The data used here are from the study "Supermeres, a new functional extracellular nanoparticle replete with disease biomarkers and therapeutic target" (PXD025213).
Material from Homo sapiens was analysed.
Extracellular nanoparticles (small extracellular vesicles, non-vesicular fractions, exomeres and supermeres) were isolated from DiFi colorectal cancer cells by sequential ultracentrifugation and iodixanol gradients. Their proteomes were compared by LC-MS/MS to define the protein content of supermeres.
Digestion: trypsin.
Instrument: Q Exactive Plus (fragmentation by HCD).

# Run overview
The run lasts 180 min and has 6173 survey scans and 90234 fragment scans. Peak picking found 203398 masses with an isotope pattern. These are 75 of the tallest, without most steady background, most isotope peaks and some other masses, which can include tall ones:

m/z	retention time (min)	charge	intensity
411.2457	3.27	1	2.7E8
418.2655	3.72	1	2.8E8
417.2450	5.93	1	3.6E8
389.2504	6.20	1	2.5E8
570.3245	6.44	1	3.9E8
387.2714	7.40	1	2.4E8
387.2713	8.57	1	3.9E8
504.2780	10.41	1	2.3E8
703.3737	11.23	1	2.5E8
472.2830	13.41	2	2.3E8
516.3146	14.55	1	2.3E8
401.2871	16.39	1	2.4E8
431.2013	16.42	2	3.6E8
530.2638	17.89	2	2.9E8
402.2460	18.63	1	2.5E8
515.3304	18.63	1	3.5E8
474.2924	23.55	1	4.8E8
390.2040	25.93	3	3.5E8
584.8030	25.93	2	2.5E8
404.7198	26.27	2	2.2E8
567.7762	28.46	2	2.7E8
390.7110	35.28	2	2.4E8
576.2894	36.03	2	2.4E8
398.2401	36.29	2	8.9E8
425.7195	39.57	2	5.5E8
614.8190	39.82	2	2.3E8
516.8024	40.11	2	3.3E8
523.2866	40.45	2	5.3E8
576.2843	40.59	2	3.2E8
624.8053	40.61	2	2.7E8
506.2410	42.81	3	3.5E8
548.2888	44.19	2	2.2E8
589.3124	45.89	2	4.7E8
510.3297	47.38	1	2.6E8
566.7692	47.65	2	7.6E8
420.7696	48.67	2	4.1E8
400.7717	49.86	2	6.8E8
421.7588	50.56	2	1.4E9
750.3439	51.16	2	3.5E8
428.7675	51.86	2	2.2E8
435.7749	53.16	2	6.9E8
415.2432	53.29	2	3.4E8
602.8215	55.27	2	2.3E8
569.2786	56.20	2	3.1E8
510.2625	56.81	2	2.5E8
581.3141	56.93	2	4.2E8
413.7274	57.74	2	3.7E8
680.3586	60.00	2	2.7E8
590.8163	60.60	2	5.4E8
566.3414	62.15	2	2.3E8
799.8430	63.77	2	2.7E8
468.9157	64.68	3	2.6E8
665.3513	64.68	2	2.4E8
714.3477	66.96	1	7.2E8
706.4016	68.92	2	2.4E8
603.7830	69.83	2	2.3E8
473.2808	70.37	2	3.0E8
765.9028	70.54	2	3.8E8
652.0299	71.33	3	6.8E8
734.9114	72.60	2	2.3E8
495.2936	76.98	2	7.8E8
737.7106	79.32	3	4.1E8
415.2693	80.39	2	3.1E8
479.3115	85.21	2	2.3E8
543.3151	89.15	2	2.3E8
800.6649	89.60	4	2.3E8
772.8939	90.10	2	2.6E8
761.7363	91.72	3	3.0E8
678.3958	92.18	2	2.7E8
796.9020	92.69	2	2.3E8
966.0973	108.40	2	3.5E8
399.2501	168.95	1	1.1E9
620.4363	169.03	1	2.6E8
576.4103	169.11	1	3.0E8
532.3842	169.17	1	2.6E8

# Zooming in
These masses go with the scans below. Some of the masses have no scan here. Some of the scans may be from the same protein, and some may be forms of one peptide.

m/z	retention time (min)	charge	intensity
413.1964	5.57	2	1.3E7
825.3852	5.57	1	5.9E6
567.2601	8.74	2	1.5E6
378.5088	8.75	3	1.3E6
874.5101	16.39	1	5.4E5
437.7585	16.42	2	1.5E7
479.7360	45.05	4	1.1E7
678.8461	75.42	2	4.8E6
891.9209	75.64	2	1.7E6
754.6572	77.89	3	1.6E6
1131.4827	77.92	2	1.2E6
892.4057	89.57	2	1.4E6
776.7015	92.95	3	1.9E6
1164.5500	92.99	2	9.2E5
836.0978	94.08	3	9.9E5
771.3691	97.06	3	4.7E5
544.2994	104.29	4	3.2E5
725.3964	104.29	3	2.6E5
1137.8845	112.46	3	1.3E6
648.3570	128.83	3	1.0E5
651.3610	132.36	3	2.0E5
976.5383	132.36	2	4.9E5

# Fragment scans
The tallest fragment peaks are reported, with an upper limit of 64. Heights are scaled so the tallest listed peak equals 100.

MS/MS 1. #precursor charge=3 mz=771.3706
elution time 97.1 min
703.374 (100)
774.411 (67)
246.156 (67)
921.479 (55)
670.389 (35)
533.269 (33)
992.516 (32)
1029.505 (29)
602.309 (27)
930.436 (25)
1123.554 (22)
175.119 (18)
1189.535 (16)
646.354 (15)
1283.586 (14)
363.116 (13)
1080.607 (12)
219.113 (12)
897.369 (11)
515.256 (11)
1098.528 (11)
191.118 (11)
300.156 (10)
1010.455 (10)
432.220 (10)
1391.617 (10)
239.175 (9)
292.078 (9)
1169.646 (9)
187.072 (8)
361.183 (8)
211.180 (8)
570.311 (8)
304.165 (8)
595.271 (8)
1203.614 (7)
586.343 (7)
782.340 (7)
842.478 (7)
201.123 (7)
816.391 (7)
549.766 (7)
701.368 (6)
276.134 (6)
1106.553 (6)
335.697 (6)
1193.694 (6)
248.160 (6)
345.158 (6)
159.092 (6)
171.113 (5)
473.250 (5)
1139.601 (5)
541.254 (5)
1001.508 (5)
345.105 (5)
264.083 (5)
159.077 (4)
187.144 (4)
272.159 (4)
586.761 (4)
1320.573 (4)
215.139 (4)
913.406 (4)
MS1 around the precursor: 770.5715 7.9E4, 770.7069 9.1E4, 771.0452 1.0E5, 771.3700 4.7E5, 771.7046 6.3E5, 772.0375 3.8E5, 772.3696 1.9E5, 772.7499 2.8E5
Top hit: KIC[Carbamidomethyl]ALDDNVC[Carbamidomethyl]MAFAGLTADAR - 99%
Source protein: Proteasome subunit alpha type-7 (PSMA7, O14818)
Assignments: [(175.119, "y1"), (246.156, "y2"), (361.183, "y3"), (432.220, "y4"), (533.269, "y5"), (646.354, "y6"), (703.374, "y7"), (774.411, "y8"), (921.479, "y9"), (992.516, "y10"), (1123.554, "y11"), (1283.586, "y12"), (473.250, "b4"), (586.343, "b5"), (701.368, "b6"), (816.391, "b7"), (930.436, "b8"), (1029.505, "b9"), (515.256, "b9++"), (1189.535, "b10"), (595.271, "b10++"), (1320.573, "b11"), (1391.617, "b12"), (913.406, "b8-NH3"), (586.761, "b10-NH3++"), (1001.508, "a9"), (159.077, "internal AD-CO"), (171.113, "internal GL"), (187.072, "internal AD"), (187.144, "internal LT-CO"), (191.118, "internal AF-CO"), (215.139, "internal LT"), (219.113, "internal AF"), (264.083, "internal C[Carbamidomethyl]M-CO"), (272.159, "internal GLT"), (276.134, "internal FAG"), (292.078, "internal C[Carbamidomethyl]M"), (300.156, "internal ALD"), (345.105, "internal DDN"), (345.158, "internal IC[Carbamidomethyl]A"), (363.116, "internal C[Carbamidomethyl]MA")]

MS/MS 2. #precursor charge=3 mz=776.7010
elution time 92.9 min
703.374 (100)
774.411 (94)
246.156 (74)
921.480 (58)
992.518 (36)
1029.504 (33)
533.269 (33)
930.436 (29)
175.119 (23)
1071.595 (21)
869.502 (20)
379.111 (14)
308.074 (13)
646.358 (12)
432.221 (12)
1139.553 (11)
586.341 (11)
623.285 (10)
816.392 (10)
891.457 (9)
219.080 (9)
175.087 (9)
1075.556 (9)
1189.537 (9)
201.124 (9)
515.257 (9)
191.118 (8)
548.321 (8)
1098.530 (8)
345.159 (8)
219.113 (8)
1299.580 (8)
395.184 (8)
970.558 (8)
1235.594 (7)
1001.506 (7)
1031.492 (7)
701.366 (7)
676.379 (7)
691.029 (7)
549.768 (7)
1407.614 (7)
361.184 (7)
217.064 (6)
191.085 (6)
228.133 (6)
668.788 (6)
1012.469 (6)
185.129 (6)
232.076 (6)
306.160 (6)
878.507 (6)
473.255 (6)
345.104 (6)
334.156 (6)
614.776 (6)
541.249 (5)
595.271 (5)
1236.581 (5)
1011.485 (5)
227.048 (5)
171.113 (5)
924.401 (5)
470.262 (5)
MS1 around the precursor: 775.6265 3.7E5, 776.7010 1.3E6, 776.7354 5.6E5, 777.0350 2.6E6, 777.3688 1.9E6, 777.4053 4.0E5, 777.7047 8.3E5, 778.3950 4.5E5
Compared with scan 1, the neutral mass is about 15.99 Da heavier. Shared peaks include that scan's y3, y4, y5, y6, y7, y8, y9 and y10. Moved by the same mass: that scan's b12 to 1407.614, y11 to 1139.553, y12 to 1299.580.
Top hit: KIC[Carbamidomethyl]ALDDNVC[Carbamidomethyl]M[Oxidation]AFAGLTADAR - 99%
Source protein: Proteasome subunit alpha type-7 (PSMA7, O14818)
Assignments: [(175.119, "y1"), (246.156, "y2"), (361.184, "y3"), (432.221, "y4"), (533.269, "y5"), (646.358, "y6"), (703.374, "y7"), (774.411, "y8"), (921.480, "y9"), (992.518, "y10"), (1139.553, "y11"), (1299.580, "y12"), (473.255, "b4"), (586.341, "b5"), (701.366, "b6"), (816.392, "b7"), (930.436, "b8"), (1029.504, "b9"), (515.257, "b9++"), (1189.537, "b10"), (595.271, "b10++"), (668.788, "b11++"), (1407.614, "b12"), (1075.556, "y11-CH4SO"), (1235.594, "y12-CH4SO"), (1011.485, "b9-H2O"), (1001.506, "a9"), (171.113, "internal GL"), (185.129, "internal AL"), (191.085, "internal M[Oxidation]A-CO"), (191.118, "internal AF-CO"), (219.080, "internal M[Oxidation]A"), (219.113, "internal AF"), (232.076, "internal C[Carbamidomethyl]A"), (308.074, "internal C[Carbamidomethyl]M[Oxidation]"), (345.104, "internal DDN"), (345.159, "internal IC[Carbamidomethyl]A"), (379.111, "internal C[Carbamidomethyl]M[Oxidation]A")]

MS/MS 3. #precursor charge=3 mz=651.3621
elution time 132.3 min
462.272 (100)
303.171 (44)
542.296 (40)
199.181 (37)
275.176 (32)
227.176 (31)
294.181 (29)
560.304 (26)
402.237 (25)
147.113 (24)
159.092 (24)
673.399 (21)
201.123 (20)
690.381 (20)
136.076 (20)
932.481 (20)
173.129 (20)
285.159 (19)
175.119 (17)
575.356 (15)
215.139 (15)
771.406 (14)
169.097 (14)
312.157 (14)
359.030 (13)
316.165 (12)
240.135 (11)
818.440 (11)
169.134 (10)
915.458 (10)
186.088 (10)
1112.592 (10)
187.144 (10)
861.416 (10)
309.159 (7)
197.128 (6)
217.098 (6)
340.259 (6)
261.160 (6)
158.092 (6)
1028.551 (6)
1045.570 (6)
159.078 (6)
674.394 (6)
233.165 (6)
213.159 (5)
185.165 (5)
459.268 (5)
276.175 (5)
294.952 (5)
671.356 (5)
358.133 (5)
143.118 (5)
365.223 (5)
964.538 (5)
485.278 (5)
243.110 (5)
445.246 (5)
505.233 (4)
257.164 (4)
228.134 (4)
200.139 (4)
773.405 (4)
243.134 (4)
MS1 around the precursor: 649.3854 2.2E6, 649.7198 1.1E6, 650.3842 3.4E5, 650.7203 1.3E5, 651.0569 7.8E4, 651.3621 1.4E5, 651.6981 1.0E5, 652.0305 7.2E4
Top hit: [Acetyl]-LFVTGLFSLNQDIPAFK - 90%
Source protein: Exportin-1 (XPO1, O14980)
Assignments: [(147.113, "y1"), (294.181, "y2"), (365.223, "y3"), (462.272, "y4"), (575.356, "y5"), (690.381, "y6"), (818.440, "y7"), (932.481, "y8"), (1045.570, "y9"), (303.171, "b2"), (402.237, "b3"), (560.304, "b5"), (673.399, "b6"), (445.246, "y4-NH3"), (915.458, "y8-NH3"), (1028.551, "y9-NH3"), (285.159, "b2-H2O"), (485.278, "b4-H2O"), (542.296, "b5-H2O"), (275.176, "a2"), (159.078, "internal TG"), (169.097, "internal PA"), (173.129, "internal VT-CO"), (200.139, "internal LN-CO"), (201.123, "internal VT"), (228.134, "internal LN"), (233.165, "internal LF-CO"), (243.110, "internal NQ"), (261.160, "internal LF"), (316.165, "internal PAF"), (358.133, "internal NQD")]

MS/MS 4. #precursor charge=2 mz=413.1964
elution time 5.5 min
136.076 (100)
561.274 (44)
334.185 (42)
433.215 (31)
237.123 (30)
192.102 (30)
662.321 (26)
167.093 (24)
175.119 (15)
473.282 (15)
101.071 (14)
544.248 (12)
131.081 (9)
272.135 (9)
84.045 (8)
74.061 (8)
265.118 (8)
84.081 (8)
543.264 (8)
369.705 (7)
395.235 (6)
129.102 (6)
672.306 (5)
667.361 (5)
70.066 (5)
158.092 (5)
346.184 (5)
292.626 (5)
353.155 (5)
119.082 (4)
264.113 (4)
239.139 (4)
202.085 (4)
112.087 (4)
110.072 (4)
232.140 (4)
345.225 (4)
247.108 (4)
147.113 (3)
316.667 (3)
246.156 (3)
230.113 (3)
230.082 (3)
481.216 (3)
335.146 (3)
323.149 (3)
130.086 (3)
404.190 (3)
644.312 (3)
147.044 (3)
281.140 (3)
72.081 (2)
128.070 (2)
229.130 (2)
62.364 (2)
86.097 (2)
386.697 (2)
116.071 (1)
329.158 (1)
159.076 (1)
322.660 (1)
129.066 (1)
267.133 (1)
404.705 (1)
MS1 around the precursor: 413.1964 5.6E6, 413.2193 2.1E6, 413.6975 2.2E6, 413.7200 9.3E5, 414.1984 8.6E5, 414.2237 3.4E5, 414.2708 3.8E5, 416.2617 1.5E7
Top hit: YTQSNGR - 99%
Source protein: Proteasome subunit alpha type-7 (PSMA7, O14818) (or a close relative)
Assignments: [(175.119, "y1"), (232.140, "y2"), (346.184, "y3"), (433.215, "y4"), (561.274, "y5"), (281.140, "y5++"), (662.321, "y6"), (265.118, "b2"), (158.092, "y1-NH3"), (329.158, "y3-NH3"), (543.264, "y5-H2O"), (544.248, "y5-NH3"), (272.135, "y5-H2O++"), (644.312, "y6-H2O"), (322.660, "y6-H2O++"), (323.149, "y6-NH3++"), (247.108, "b2-H2O"), (237.123, "a2"), (404.190, "prec-H2O++"), (230.113, "internal TQ"), (74.061, "immonium T"), (84.045, "immonium Q-NH3"), (101.071, "immonium Q"), (112.087, "immonium R-NH3"), (136.076, "immonium Y")]

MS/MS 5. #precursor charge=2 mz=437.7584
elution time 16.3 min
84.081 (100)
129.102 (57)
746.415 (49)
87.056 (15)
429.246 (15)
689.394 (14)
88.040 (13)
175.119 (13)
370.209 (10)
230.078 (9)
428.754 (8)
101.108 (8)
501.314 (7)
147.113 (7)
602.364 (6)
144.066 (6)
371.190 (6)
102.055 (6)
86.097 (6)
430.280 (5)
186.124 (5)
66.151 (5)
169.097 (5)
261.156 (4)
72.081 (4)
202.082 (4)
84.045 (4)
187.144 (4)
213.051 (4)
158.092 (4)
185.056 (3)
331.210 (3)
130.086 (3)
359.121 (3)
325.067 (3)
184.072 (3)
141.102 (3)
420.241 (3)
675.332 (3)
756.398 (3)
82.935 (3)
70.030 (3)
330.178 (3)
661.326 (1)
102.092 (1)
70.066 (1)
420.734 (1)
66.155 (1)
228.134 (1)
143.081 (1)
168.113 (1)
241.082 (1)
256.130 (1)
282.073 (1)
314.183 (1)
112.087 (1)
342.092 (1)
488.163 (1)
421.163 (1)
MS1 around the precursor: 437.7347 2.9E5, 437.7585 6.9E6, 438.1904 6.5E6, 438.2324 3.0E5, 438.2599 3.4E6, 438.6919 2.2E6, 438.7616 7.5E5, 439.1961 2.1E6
Top hit: KGSTAVGVR - 99%
Source protein: Proteasome subunit alpha type-7 (PSMA7, O14818)
Assignments: [(175.119, "y1"), (331.210, "y3"), (430.280, "y4"), (501.314, "y5"), (602.364, "y6"), (689.394, "y7"), (746.415, "y8"), (186.124, "b2"), (158.092, "y1-NH3"), (314.183, "y3-NH3"), (168.113, "b2-H2O"), (169.097, "b2-NH3"), (256.130, "b3-NH3"), (101.108, "a1"), (428.754, "prec-H2O++"), (429.246, "prec-NH3++"), (228.134, "internal AVG"), (72.081, "immonium V"), (84.081, "immonium K-NH3"), (112.087, "immonium R-NH3")]

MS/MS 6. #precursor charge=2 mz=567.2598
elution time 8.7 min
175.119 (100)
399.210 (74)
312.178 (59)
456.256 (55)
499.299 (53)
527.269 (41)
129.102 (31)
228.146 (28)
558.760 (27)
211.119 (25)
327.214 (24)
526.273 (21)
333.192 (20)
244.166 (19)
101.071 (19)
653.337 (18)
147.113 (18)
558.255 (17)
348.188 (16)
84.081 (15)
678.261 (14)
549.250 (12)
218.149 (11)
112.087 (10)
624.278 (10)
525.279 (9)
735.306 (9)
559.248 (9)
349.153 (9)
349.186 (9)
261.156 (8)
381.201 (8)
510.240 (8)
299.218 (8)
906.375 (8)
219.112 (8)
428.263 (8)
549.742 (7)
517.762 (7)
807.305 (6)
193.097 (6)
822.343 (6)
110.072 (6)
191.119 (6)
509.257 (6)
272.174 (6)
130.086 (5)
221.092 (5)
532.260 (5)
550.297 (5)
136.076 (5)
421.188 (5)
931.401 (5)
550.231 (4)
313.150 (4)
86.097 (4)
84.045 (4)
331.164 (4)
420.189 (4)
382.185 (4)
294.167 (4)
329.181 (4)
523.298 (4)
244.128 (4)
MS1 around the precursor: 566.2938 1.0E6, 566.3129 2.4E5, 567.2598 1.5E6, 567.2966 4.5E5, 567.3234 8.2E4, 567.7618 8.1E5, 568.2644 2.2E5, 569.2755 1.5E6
Top hit: ARVEC[Trioxidation]QSHR - 90%
Source protein: Proteasome subunit alpha type-7 (PSMA7, O14818)
Assignments: [(175.119, "y1"), (312.178, "y2"), (399.210, "y3"), (527.269, "y4"), (678.261, "y5"), (807.305, "y6"), (906.375, "y7"), (228.146, "b2"), (327.214, "b3"), (456.256, "b4"), (735.306, "b6"), (822.343, "b7"), (294.167, "y2-H2O"), (381.201, "y3-H2O"), (382.185, "y3-NH3"), (509.257, "y4-H2O"), (510.240, "y4-NH3"), (211.119, "b2-NH3"), (299.218, "a3"), (428.263, "a4"), (558.255, "prec-H2O++"), (84.045, "immonium E-H2O"), (101.071, "immonium Q"), (110.072, "immonium H"), (112.087, "immonium R-NH3")]

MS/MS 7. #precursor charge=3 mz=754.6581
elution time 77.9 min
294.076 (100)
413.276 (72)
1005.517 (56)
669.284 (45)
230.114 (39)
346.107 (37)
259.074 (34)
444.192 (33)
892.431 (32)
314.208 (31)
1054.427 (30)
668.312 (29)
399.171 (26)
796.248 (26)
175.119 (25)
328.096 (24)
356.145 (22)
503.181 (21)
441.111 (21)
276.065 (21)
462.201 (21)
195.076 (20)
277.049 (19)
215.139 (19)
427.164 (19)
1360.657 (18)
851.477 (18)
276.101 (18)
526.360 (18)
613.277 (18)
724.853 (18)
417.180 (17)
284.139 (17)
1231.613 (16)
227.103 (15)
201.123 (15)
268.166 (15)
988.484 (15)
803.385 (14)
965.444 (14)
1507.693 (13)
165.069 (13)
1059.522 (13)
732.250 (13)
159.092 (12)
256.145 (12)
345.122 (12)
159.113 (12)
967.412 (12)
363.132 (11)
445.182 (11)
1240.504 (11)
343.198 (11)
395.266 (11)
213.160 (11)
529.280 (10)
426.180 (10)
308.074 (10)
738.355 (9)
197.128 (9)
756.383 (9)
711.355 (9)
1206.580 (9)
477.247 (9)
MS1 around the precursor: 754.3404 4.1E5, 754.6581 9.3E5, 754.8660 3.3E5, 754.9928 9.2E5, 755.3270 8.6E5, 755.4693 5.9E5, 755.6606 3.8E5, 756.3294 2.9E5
Top hit: QM[Oxidation]SVPGIFNPHEIPEEM[Oxidation]C[Carbamidomethyl]D - 90%
Source protein: Exportin-1 (XPO1, O14980)
Assignments: [(294.076, "y2"), (441.111, "y3"), (796.248, "y6"), (276.101, "b2"), (363.132, "b3"), (462.201, "b4"), (276.065, "y2-H2O"), (732.250, "y6-CH4SO"), (259.074, "b2-NH3"), (345.122, "b3-H2O"), (346.107, "b3-NH3"), (444.192, "b4-H2O"), (711.355, "b7-H2O"), (1206.580, "b11-H2O"), (668.312, "b12-H2O++"), (724.853, "b13-H2O++"), (268.166, "internal PGI"), (356.145, "internal PEE"), (477.247, "internal PHEI"), (503.181, "internal PEEM[Oxidation]"), (529.280, "internal PGIFN")]

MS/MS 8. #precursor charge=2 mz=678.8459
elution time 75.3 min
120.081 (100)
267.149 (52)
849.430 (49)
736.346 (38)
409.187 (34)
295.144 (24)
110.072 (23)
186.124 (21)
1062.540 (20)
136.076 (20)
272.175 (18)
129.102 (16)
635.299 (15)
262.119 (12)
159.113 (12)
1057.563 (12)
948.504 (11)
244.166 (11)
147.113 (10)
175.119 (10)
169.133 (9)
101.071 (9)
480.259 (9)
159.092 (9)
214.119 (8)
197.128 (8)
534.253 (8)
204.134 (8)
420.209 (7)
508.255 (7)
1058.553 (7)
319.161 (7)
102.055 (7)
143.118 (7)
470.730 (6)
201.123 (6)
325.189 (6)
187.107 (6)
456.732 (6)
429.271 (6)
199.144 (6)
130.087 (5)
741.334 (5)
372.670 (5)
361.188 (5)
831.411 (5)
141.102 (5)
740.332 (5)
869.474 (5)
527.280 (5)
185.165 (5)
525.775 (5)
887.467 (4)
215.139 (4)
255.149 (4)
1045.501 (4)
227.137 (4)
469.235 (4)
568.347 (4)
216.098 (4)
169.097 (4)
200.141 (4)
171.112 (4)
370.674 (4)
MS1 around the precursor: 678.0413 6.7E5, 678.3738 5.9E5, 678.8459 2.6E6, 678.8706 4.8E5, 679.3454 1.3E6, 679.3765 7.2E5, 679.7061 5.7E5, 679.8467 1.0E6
Top hit: FFNVLTTNTDGK - 99%
Source protein: Gamma-glutamyl hydrolase (GGH, Q92820)
Assignments: [(147.113, "y1"), (204.134, "y2"), (319.161, "y3"), (420.209, "y4"), (534.253, "y5"), (635.299, "y6"), (736.346, "y7"), (849.430, "y8"), (948.504, "y9"), (1062.540, "y10"), (295.144, "b2"), (409.187, "b3"), (508.255, "b4"), (129.102, "y1-H2O"), (130.087, "y1-NH3"), (186.124, "y2-H2O"), (187.107, "y2-NH3"), (267.149, "a2"), (480.259, "a4"), (197.128, "internal LT-H2O"), (214.119, "internal NV"), (215.139, "internal LT"), (216.098, "internal TN"), (262.119, "internal FN"), (361.188, "internal FNV"), (120.081, "immonium F")]

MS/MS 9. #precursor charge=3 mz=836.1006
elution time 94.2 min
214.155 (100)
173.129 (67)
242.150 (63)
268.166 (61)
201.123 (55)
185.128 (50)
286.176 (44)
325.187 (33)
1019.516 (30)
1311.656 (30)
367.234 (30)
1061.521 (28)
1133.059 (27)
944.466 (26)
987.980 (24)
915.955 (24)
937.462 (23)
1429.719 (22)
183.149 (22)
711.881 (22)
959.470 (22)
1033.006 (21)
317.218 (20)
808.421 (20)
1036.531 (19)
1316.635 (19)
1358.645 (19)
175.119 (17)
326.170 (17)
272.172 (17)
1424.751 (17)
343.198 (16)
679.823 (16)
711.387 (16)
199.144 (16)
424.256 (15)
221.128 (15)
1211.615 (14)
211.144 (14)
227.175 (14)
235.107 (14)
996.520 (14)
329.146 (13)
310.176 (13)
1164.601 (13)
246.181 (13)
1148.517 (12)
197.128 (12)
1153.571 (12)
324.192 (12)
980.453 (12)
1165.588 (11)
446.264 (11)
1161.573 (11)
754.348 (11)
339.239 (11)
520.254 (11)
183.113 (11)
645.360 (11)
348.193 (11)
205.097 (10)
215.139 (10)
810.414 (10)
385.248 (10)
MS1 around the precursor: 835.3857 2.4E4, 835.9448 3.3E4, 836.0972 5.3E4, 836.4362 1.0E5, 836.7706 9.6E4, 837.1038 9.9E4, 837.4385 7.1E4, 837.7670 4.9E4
Top hit: AITVFSPDGH[Carbamidomethyl]LFQVEYAQEAVK - 65%; or something unlisted - 35%
Source protein: Proteasome subunit alpha type-7 (PSMA7, O14818) (or a close relative), if the peptide is right
Assignments: [(246.181, "y2"), (317.218, "y3"), (446.264, "y4"), (645.360, "y6"), (808.421, "y7"), (937.462, "y8"), (1036.531, "y9"), (1164.601, "y10"), (1311.656, "y11"), (1424.751, "y12"), (944.466, "y16++"), (987.980, "y17++"), (1061.521, "y18++"), (1161.573, "y20++"), (185.128, "b2"), (286.176, "b3"), (385.248, "b4"), (268.166, "b3-H2O"), (367.234, "b4-H2O"), (329.146, "internal AQE"), (348.193, "internal TVF")]

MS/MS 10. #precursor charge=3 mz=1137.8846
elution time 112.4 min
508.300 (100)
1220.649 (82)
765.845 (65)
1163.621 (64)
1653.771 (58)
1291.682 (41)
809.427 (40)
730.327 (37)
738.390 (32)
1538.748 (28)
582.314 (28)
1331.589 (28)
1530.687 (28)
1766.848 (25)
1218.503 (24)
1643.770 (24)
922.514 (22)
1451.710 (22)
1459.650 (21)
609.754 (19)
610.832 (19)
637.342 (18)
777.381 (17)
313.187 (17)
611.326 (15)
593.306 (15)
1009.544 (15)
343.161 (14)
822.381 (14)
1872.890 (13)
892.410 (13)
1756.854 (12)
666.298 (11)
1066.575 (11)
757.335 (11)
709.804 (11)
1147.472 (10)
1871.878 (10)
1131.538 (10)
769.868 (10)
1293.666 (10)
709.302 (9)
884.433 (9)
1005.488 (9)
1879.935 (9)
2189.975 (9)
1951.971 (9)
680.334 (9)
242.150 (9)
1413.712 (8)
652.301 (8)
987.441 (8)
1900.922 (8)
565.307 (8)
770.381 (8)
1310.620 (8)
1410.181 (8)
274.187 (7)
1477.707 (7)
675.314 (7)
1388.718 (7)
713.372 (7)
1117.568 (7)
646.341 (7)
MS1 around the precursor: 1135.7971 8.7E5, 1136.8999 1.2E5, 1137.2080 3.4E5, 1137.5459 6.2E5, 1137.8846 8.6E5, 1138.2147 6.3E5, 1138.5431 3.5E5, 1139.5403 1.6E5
Top hit: not identified

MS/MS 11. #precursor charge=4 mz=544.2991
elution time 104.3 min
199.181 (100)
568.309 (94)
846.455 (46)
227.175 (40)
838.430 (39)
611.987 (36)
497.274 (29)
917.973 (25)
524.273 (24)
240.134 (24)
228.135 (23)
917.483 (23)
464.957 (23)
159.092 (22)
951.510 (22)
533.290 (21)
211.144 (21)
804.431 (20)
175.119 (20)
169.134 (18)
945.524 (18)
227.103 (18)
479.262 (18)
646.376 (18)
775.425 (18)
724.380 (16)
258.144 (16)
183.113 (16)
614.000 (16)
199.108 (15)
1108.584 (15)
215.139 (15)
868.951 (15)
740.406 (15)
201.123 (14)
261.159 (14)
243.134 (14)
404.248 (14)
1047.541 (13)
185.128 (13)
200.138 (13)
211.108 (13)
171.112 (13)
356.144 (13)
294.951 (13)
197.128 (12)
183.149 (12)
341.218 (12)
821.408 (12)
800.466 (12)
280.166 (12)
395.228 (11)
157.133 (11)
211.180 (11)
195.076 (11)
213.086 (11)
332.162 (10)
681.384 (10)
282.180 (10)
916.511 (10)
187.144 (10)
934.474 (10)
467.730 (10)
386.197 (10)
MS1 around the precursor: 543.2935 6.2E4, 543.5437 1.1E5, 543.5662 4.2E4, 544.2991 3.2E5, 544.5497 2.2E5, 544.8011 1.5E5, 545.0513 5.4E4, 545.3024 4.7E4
Top hit: ILNPEEIEKYVAEIEKEK - 99%
Source protein: Proteasome subunit alpha type-7 (PSMA7, O14818)
Assignments: [(404.248, "y3"), (533.290, "y4"), (646.376, "y5"), (775.425, "y6"), (846.455, "y7"), (945.524, "y8"), (1108.584, "y9"), (804.431, "y13++"), (868.951, "y14++"), (917.483, "y15++"), (611.987, "y15+++"), (227.175, "b2"), (341.218, "b3"), (258.144, "y2-H2O"), (199.181, "a2"), (356.144, "internal PEE")]

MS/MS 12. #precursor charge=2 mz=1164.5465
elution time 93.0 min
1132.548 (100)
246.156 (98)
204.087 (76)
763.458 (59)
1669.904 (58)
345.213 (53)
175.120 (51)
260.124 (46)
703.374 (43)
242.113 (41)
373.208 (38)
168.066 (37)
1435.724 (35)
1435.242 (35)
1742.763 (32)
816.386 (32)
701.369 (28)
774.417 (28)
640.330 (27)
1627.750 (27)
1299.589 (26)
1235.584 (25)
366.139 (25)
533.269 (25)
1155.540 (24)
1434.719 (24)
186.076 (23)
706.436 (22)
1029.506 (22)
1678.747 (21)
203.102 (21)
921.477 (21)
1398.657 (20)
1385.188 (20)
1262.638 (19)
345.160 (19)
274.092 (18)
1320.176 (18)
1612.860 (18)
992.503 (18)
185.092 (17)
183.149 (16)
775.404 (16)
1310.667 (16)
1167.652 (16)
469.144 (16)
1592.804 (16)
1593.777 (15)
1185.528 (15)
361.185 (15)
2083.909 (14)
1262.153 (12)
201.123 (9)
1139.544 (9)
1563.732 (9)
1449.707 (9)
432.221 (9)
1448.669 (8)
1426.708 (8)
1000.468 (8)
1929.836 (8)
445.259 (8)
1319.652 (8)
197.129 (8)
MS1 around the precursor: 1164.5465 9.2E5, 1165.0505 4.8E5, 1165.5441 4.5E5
Same neutral mass as scan 2, in a different charge state and at about the same time. Recurring here: that scan's y4, y5, y7, y8, y9, y10, y11 and y12.
Top hit: KIC[Carbamidomethyl]ALDDNVC[Carbamidomethyl]M[Oxidation]AFAGLTADAR - 99%
Source protein: Proteasome subunit alpha type-7 (PSMA7, O14818)
Assignments: [(175.120, "y1"), (246.156, "y2"), (361.185, "y3"), (432.221, "y4"), (533.269, "y5"), (703.374, "y7"), (774.417, "y8"), (921.477, "y9"), (992.503, "y10"), (1139.544, "y11"), (1299.589, "y12"), (1398.657, "y13"), (1627.750, "y15"), (1742.763, "y16"), (701.369, "b6"), (816.386, "b7"), (1029.506, "b9"), (1235.584, "y12-CH4SO"), (1563.732, "y15-CH4SO"), (1678.747, "y16-CH4SO"), (1132.548, "prec-CH4SO++"), (1155.540, "prec-H2O++"), (345.160, "internal IC[Carbamidomethyl]A")]

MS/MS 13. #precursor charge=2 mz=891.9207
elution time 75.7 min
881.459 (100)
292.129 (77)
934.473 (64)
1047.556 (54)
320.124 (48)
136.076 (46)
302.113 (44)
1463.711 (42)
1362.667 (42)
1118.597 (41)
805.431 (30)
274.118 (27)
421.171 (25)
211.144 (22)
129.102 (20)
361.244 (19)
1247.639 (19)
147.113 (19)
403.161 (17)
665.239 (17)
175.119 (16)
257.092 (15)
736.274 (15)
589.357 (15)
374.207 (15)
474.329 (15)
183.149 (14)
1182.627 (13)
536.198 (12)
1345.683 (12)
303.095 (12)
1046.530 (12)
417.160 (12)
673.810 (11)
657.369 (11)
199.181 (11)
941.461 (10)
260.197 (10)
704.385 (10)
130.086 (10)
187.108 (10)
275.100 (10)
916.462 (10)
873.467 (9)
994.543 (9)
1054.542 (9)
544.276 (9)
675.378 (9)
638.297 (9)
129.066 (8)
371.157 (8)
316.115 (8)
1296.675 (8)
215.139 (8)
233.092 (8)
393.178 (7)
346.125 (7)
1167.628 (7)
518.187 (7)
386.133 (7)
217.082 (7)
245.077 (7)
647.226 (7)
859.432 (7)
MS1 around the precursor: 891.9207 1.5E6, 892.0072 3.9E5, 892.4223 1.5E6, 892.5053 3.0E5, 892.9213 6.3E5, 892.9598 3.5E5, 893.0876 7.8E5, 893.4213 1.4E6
Top hit: [Acetyl]-NYTDEAIETDDLTIK - 80%; or something unlisted - 20%
Source protein: Proteasome subunit alpha type-7 (PSMA7, O14818), if the peptide is right
Assignments: [(147.113, "y1"), (260.197, "y2"), (361.244, "y3"), (474.329, "y4"), (589.357, "y5"), (704.385, "y6"), (805.431, "y7"), (934.473, "y8"), (1047.556, "y9"), (1118.597, "y10"), (1247.639, "y11"), (1362.667, "y12"), (1463.711, "y13"), (320.124, "b2"), (421.171, "b3"), (536.198, "b4"), (665.239, "b5"), (736.274, "b6"), (129.102, "y1-H2O"), (130.086, "y1-NH3"), (916.462, "y8-H2O"), (302.113, "b2-H2O"), (303.095, "b2-NH3"), (403.161, "b3-H2O"), (518.187, "b4-H2O"), (647.226, "b5-H2O"), (129.066, "a1"), (292.129, "a2"), (393.178, "a3"), (215.139, "internal LT"), (217.082, "internal TD"), (245.077, "internal DE"), (316.115, "internal DEA"), (346.125, "internal TDE"), (417.160, "internal TDEA"), (136.076, "immonium Y")]

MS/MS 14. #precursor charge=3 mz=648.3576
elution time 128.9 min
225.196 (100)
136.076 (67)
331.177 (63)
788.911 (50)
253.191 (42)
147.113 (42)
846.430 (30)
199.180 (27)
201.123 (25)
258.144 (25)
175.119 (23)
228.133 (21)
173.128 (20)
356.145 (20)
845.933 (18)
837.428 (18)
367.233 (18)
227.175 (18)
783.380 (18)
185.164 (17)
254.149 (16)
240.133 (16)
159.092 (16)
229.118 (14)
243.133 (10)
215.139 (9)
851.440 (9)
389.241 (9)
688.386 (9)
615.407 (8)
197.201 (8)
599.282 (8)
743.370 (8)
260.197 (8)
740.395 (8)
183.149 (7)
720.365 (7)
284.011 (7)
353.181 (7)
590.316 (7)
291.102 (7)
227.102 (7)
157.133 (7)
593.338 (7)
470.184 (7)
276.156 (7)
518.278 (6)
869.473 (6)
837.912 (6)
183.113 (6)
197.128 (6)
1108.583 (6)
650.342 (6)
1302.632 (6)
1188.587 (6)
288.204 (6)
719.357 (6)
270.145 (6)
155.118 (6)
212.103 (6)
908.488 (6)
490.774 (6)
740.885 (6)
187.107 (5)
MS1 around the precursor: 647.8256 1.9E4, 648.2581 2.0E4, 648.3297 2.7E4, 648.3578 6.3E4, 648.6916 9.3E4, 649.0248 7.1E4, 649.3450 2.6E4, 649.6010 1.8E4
Top hit: [Delta:H(2)C(2)]-ILNPEEIEKYVAEIEK - 85%; or something unlisted - 15%
Source protein: Proteasome subunit alpha type-7 (PSMA7, O14818)
Assignments: [(147.113, "y1"), (276.156, "y2"), (389.241, "y3"), (518.278, "y4"), (688.386, "y6"), (851.440, "y7"), (1108.583, "y9"), (740.395, "y12++"), (788.911, "y13++"), (845.933, "y14++"), (253.191, "b2"), (367.233, "b3"), (593.338, "b5"), (258.144, "y2-H2O"), (837.428, "y14-NH3++"), (225.196, "a2"), (212.103, "internal NP"), (215.139, "internal EI-CO"), (227.102, "internal PE"), (228.133, "internal LN"), (243.133, "internal EI"), (356.145, "internal PEE"), (470.184, "internal NPEE"), (136.076, "immonium Y"), (846.430, "y14++ 13C")]

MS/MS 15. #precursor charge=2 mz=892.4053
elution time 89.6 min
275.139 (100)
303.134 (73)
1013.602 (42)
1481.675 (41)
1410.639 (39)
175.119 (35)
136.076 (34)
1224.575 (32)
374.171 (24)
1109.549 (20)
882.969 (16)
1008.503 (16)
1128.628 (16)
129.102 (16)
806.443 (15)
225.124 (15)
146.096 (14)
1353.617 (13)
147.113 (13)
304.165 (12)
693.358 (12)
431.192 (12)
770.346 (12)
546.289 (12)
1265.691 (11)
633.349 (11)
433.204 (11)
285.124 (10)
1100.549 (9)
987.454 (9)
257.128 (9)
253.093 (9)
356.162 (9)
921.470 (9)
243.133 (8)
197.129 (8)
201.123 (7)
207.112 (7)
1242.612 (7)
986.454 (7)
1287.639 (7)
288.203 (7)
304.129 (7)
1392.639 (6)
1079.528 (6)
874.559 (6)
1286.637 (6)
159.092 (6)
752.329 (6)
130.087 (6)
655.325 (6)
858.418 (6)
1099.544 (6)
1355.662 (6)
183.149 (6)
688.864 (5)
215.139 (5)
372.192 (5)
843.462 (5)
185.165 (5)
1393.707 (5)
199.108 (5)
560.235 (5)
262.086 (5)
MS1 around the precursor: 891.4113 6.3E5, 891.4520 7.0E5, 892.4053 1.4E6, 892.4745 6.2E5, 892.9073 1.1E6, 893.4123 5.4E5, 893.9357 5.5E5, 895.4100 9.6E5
Top hit: [Delta:H(2)C(2)]-EFAGEDTSDLFLEER - 85%; or something unlisted - 15%
Source protein: Exportin-1 (XPO1, O14980)
Assignments: [(175.119, "y1"), (304.165, "y2"), (433.204, "y3"), (546.289, "y4"), (693.358, "y5"), (806.443, "y6"), (921.470, "y7"), (1008.503, "y8"), (1109.549, "y9"), (1224.575, "y10"), (1353.617, "y11"), (1410.639, "y12"), (1481.675, "y13"), (303.134, "b2"), (374.171, "b3"), (431.192, "b4"), (560.235, "b5"), (1392.639, "y12-H2O"), (285.124, "b2-H2O"), (356.162, "b3-H2O"), (275.139, "a2"), (215.139, "internal LE-CO"), (225.124, "internal LE-H2O"), (243.133, "internal LE")]

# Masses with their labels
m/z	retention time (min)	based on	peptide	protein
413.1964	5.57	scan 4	YTQSNGR	PSMA7 (or a close relative)
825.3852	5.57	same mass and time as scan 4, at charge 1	YTQSNGR	PSMA7 (or a close relative)
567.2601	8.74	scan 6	ARVEC[Trioxidation]QSHR	PSMA7
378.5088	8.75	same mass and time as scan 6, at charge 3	ARVEC[Trioxidation]QSHR	PSMA7
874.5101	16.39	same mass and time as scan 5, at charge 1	KGSTAVGVR	PSMA7
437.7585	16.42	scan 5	KGSTAVGVR	PSMA7
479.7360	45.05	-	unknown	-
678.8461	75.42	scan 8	FFNVLTTNTDGK	GGH
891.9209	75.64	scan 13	[Acetyl]-NYTDEAIETDDLTIK (uncertain)	PSMA7, if the peptide is right
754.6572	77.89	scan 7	QM[Oxidation]SVPGIFNPHEIPEEM[Oxidation]C[Carbamidomethyl]D	XPO1
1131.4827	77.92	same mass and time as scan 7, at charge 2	QM[Oxidation]SVPGIFNPHEIPEEM[Oxidation]C[Carbamidomethyl]D	XPO1
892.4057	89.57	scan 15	[Delta:H(2)C(2)]-EFAGEDTSDLFLEER	XPO1
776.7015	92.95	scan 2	KIC[Carbamidomethyl]ALDDNVC[Carbamidomethyl]M[Oxidation]AFAGLTADAR	PSMA7
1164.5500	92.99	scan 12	KIC[Carbamidomethyl]ALDDNVC[Carbamidomethyl]M[Oxidation]AFAGLTADAR	PSMA7
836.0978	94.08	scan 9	AITVFSPDGH[Carbamidomethyl]LFQVEYAQEAVK (uncertain)	PSMA7 (or a close relative), if the peptide is right
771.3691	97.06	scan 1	KIC[Carbamidomethyl]ALDDNVC[Carbamidomethyl]MAFAGLTADAR	PSMA7
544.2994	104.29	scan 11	ILNPEEIEKYVAEIEKEK	PSMA7
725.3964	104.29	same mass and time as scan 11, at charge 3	ILNPEEIEKYVAEIEKEK	PSMA7
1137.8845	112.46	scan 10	unknown	-
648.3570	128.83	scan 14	[Delta:H(2)C(2)]-ILNPEEIEKYVAEIEK	PSMA7
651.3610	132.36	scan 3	[Acetyl]-LFVTGLFSLNQDIPAFK	XPO1
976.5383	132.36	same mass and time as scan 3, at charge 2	[Acetyl]-LFVTGLFSLNQDIPAFK	XPO1

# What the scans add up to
- Scans 1, 2, 4, 5, 6, 11, 12 and 14: 6 peptides of Proteasome subunit alpha type-7 (PSMA7, O14818). These scans cover residues 28-36, 61-81, 87-95, 118-124 and 219-236 of its 248 residues. 1 of the peptides could also come from a close relative. Scans 9 and 13 may belong here too.
- Scans 3, 7 and 15: 3 peptides of Exportin-1 (XPO1, O14980). These scans cover residues 996-1012, 1024-1038 and 1053-1071 of its 1071 residues.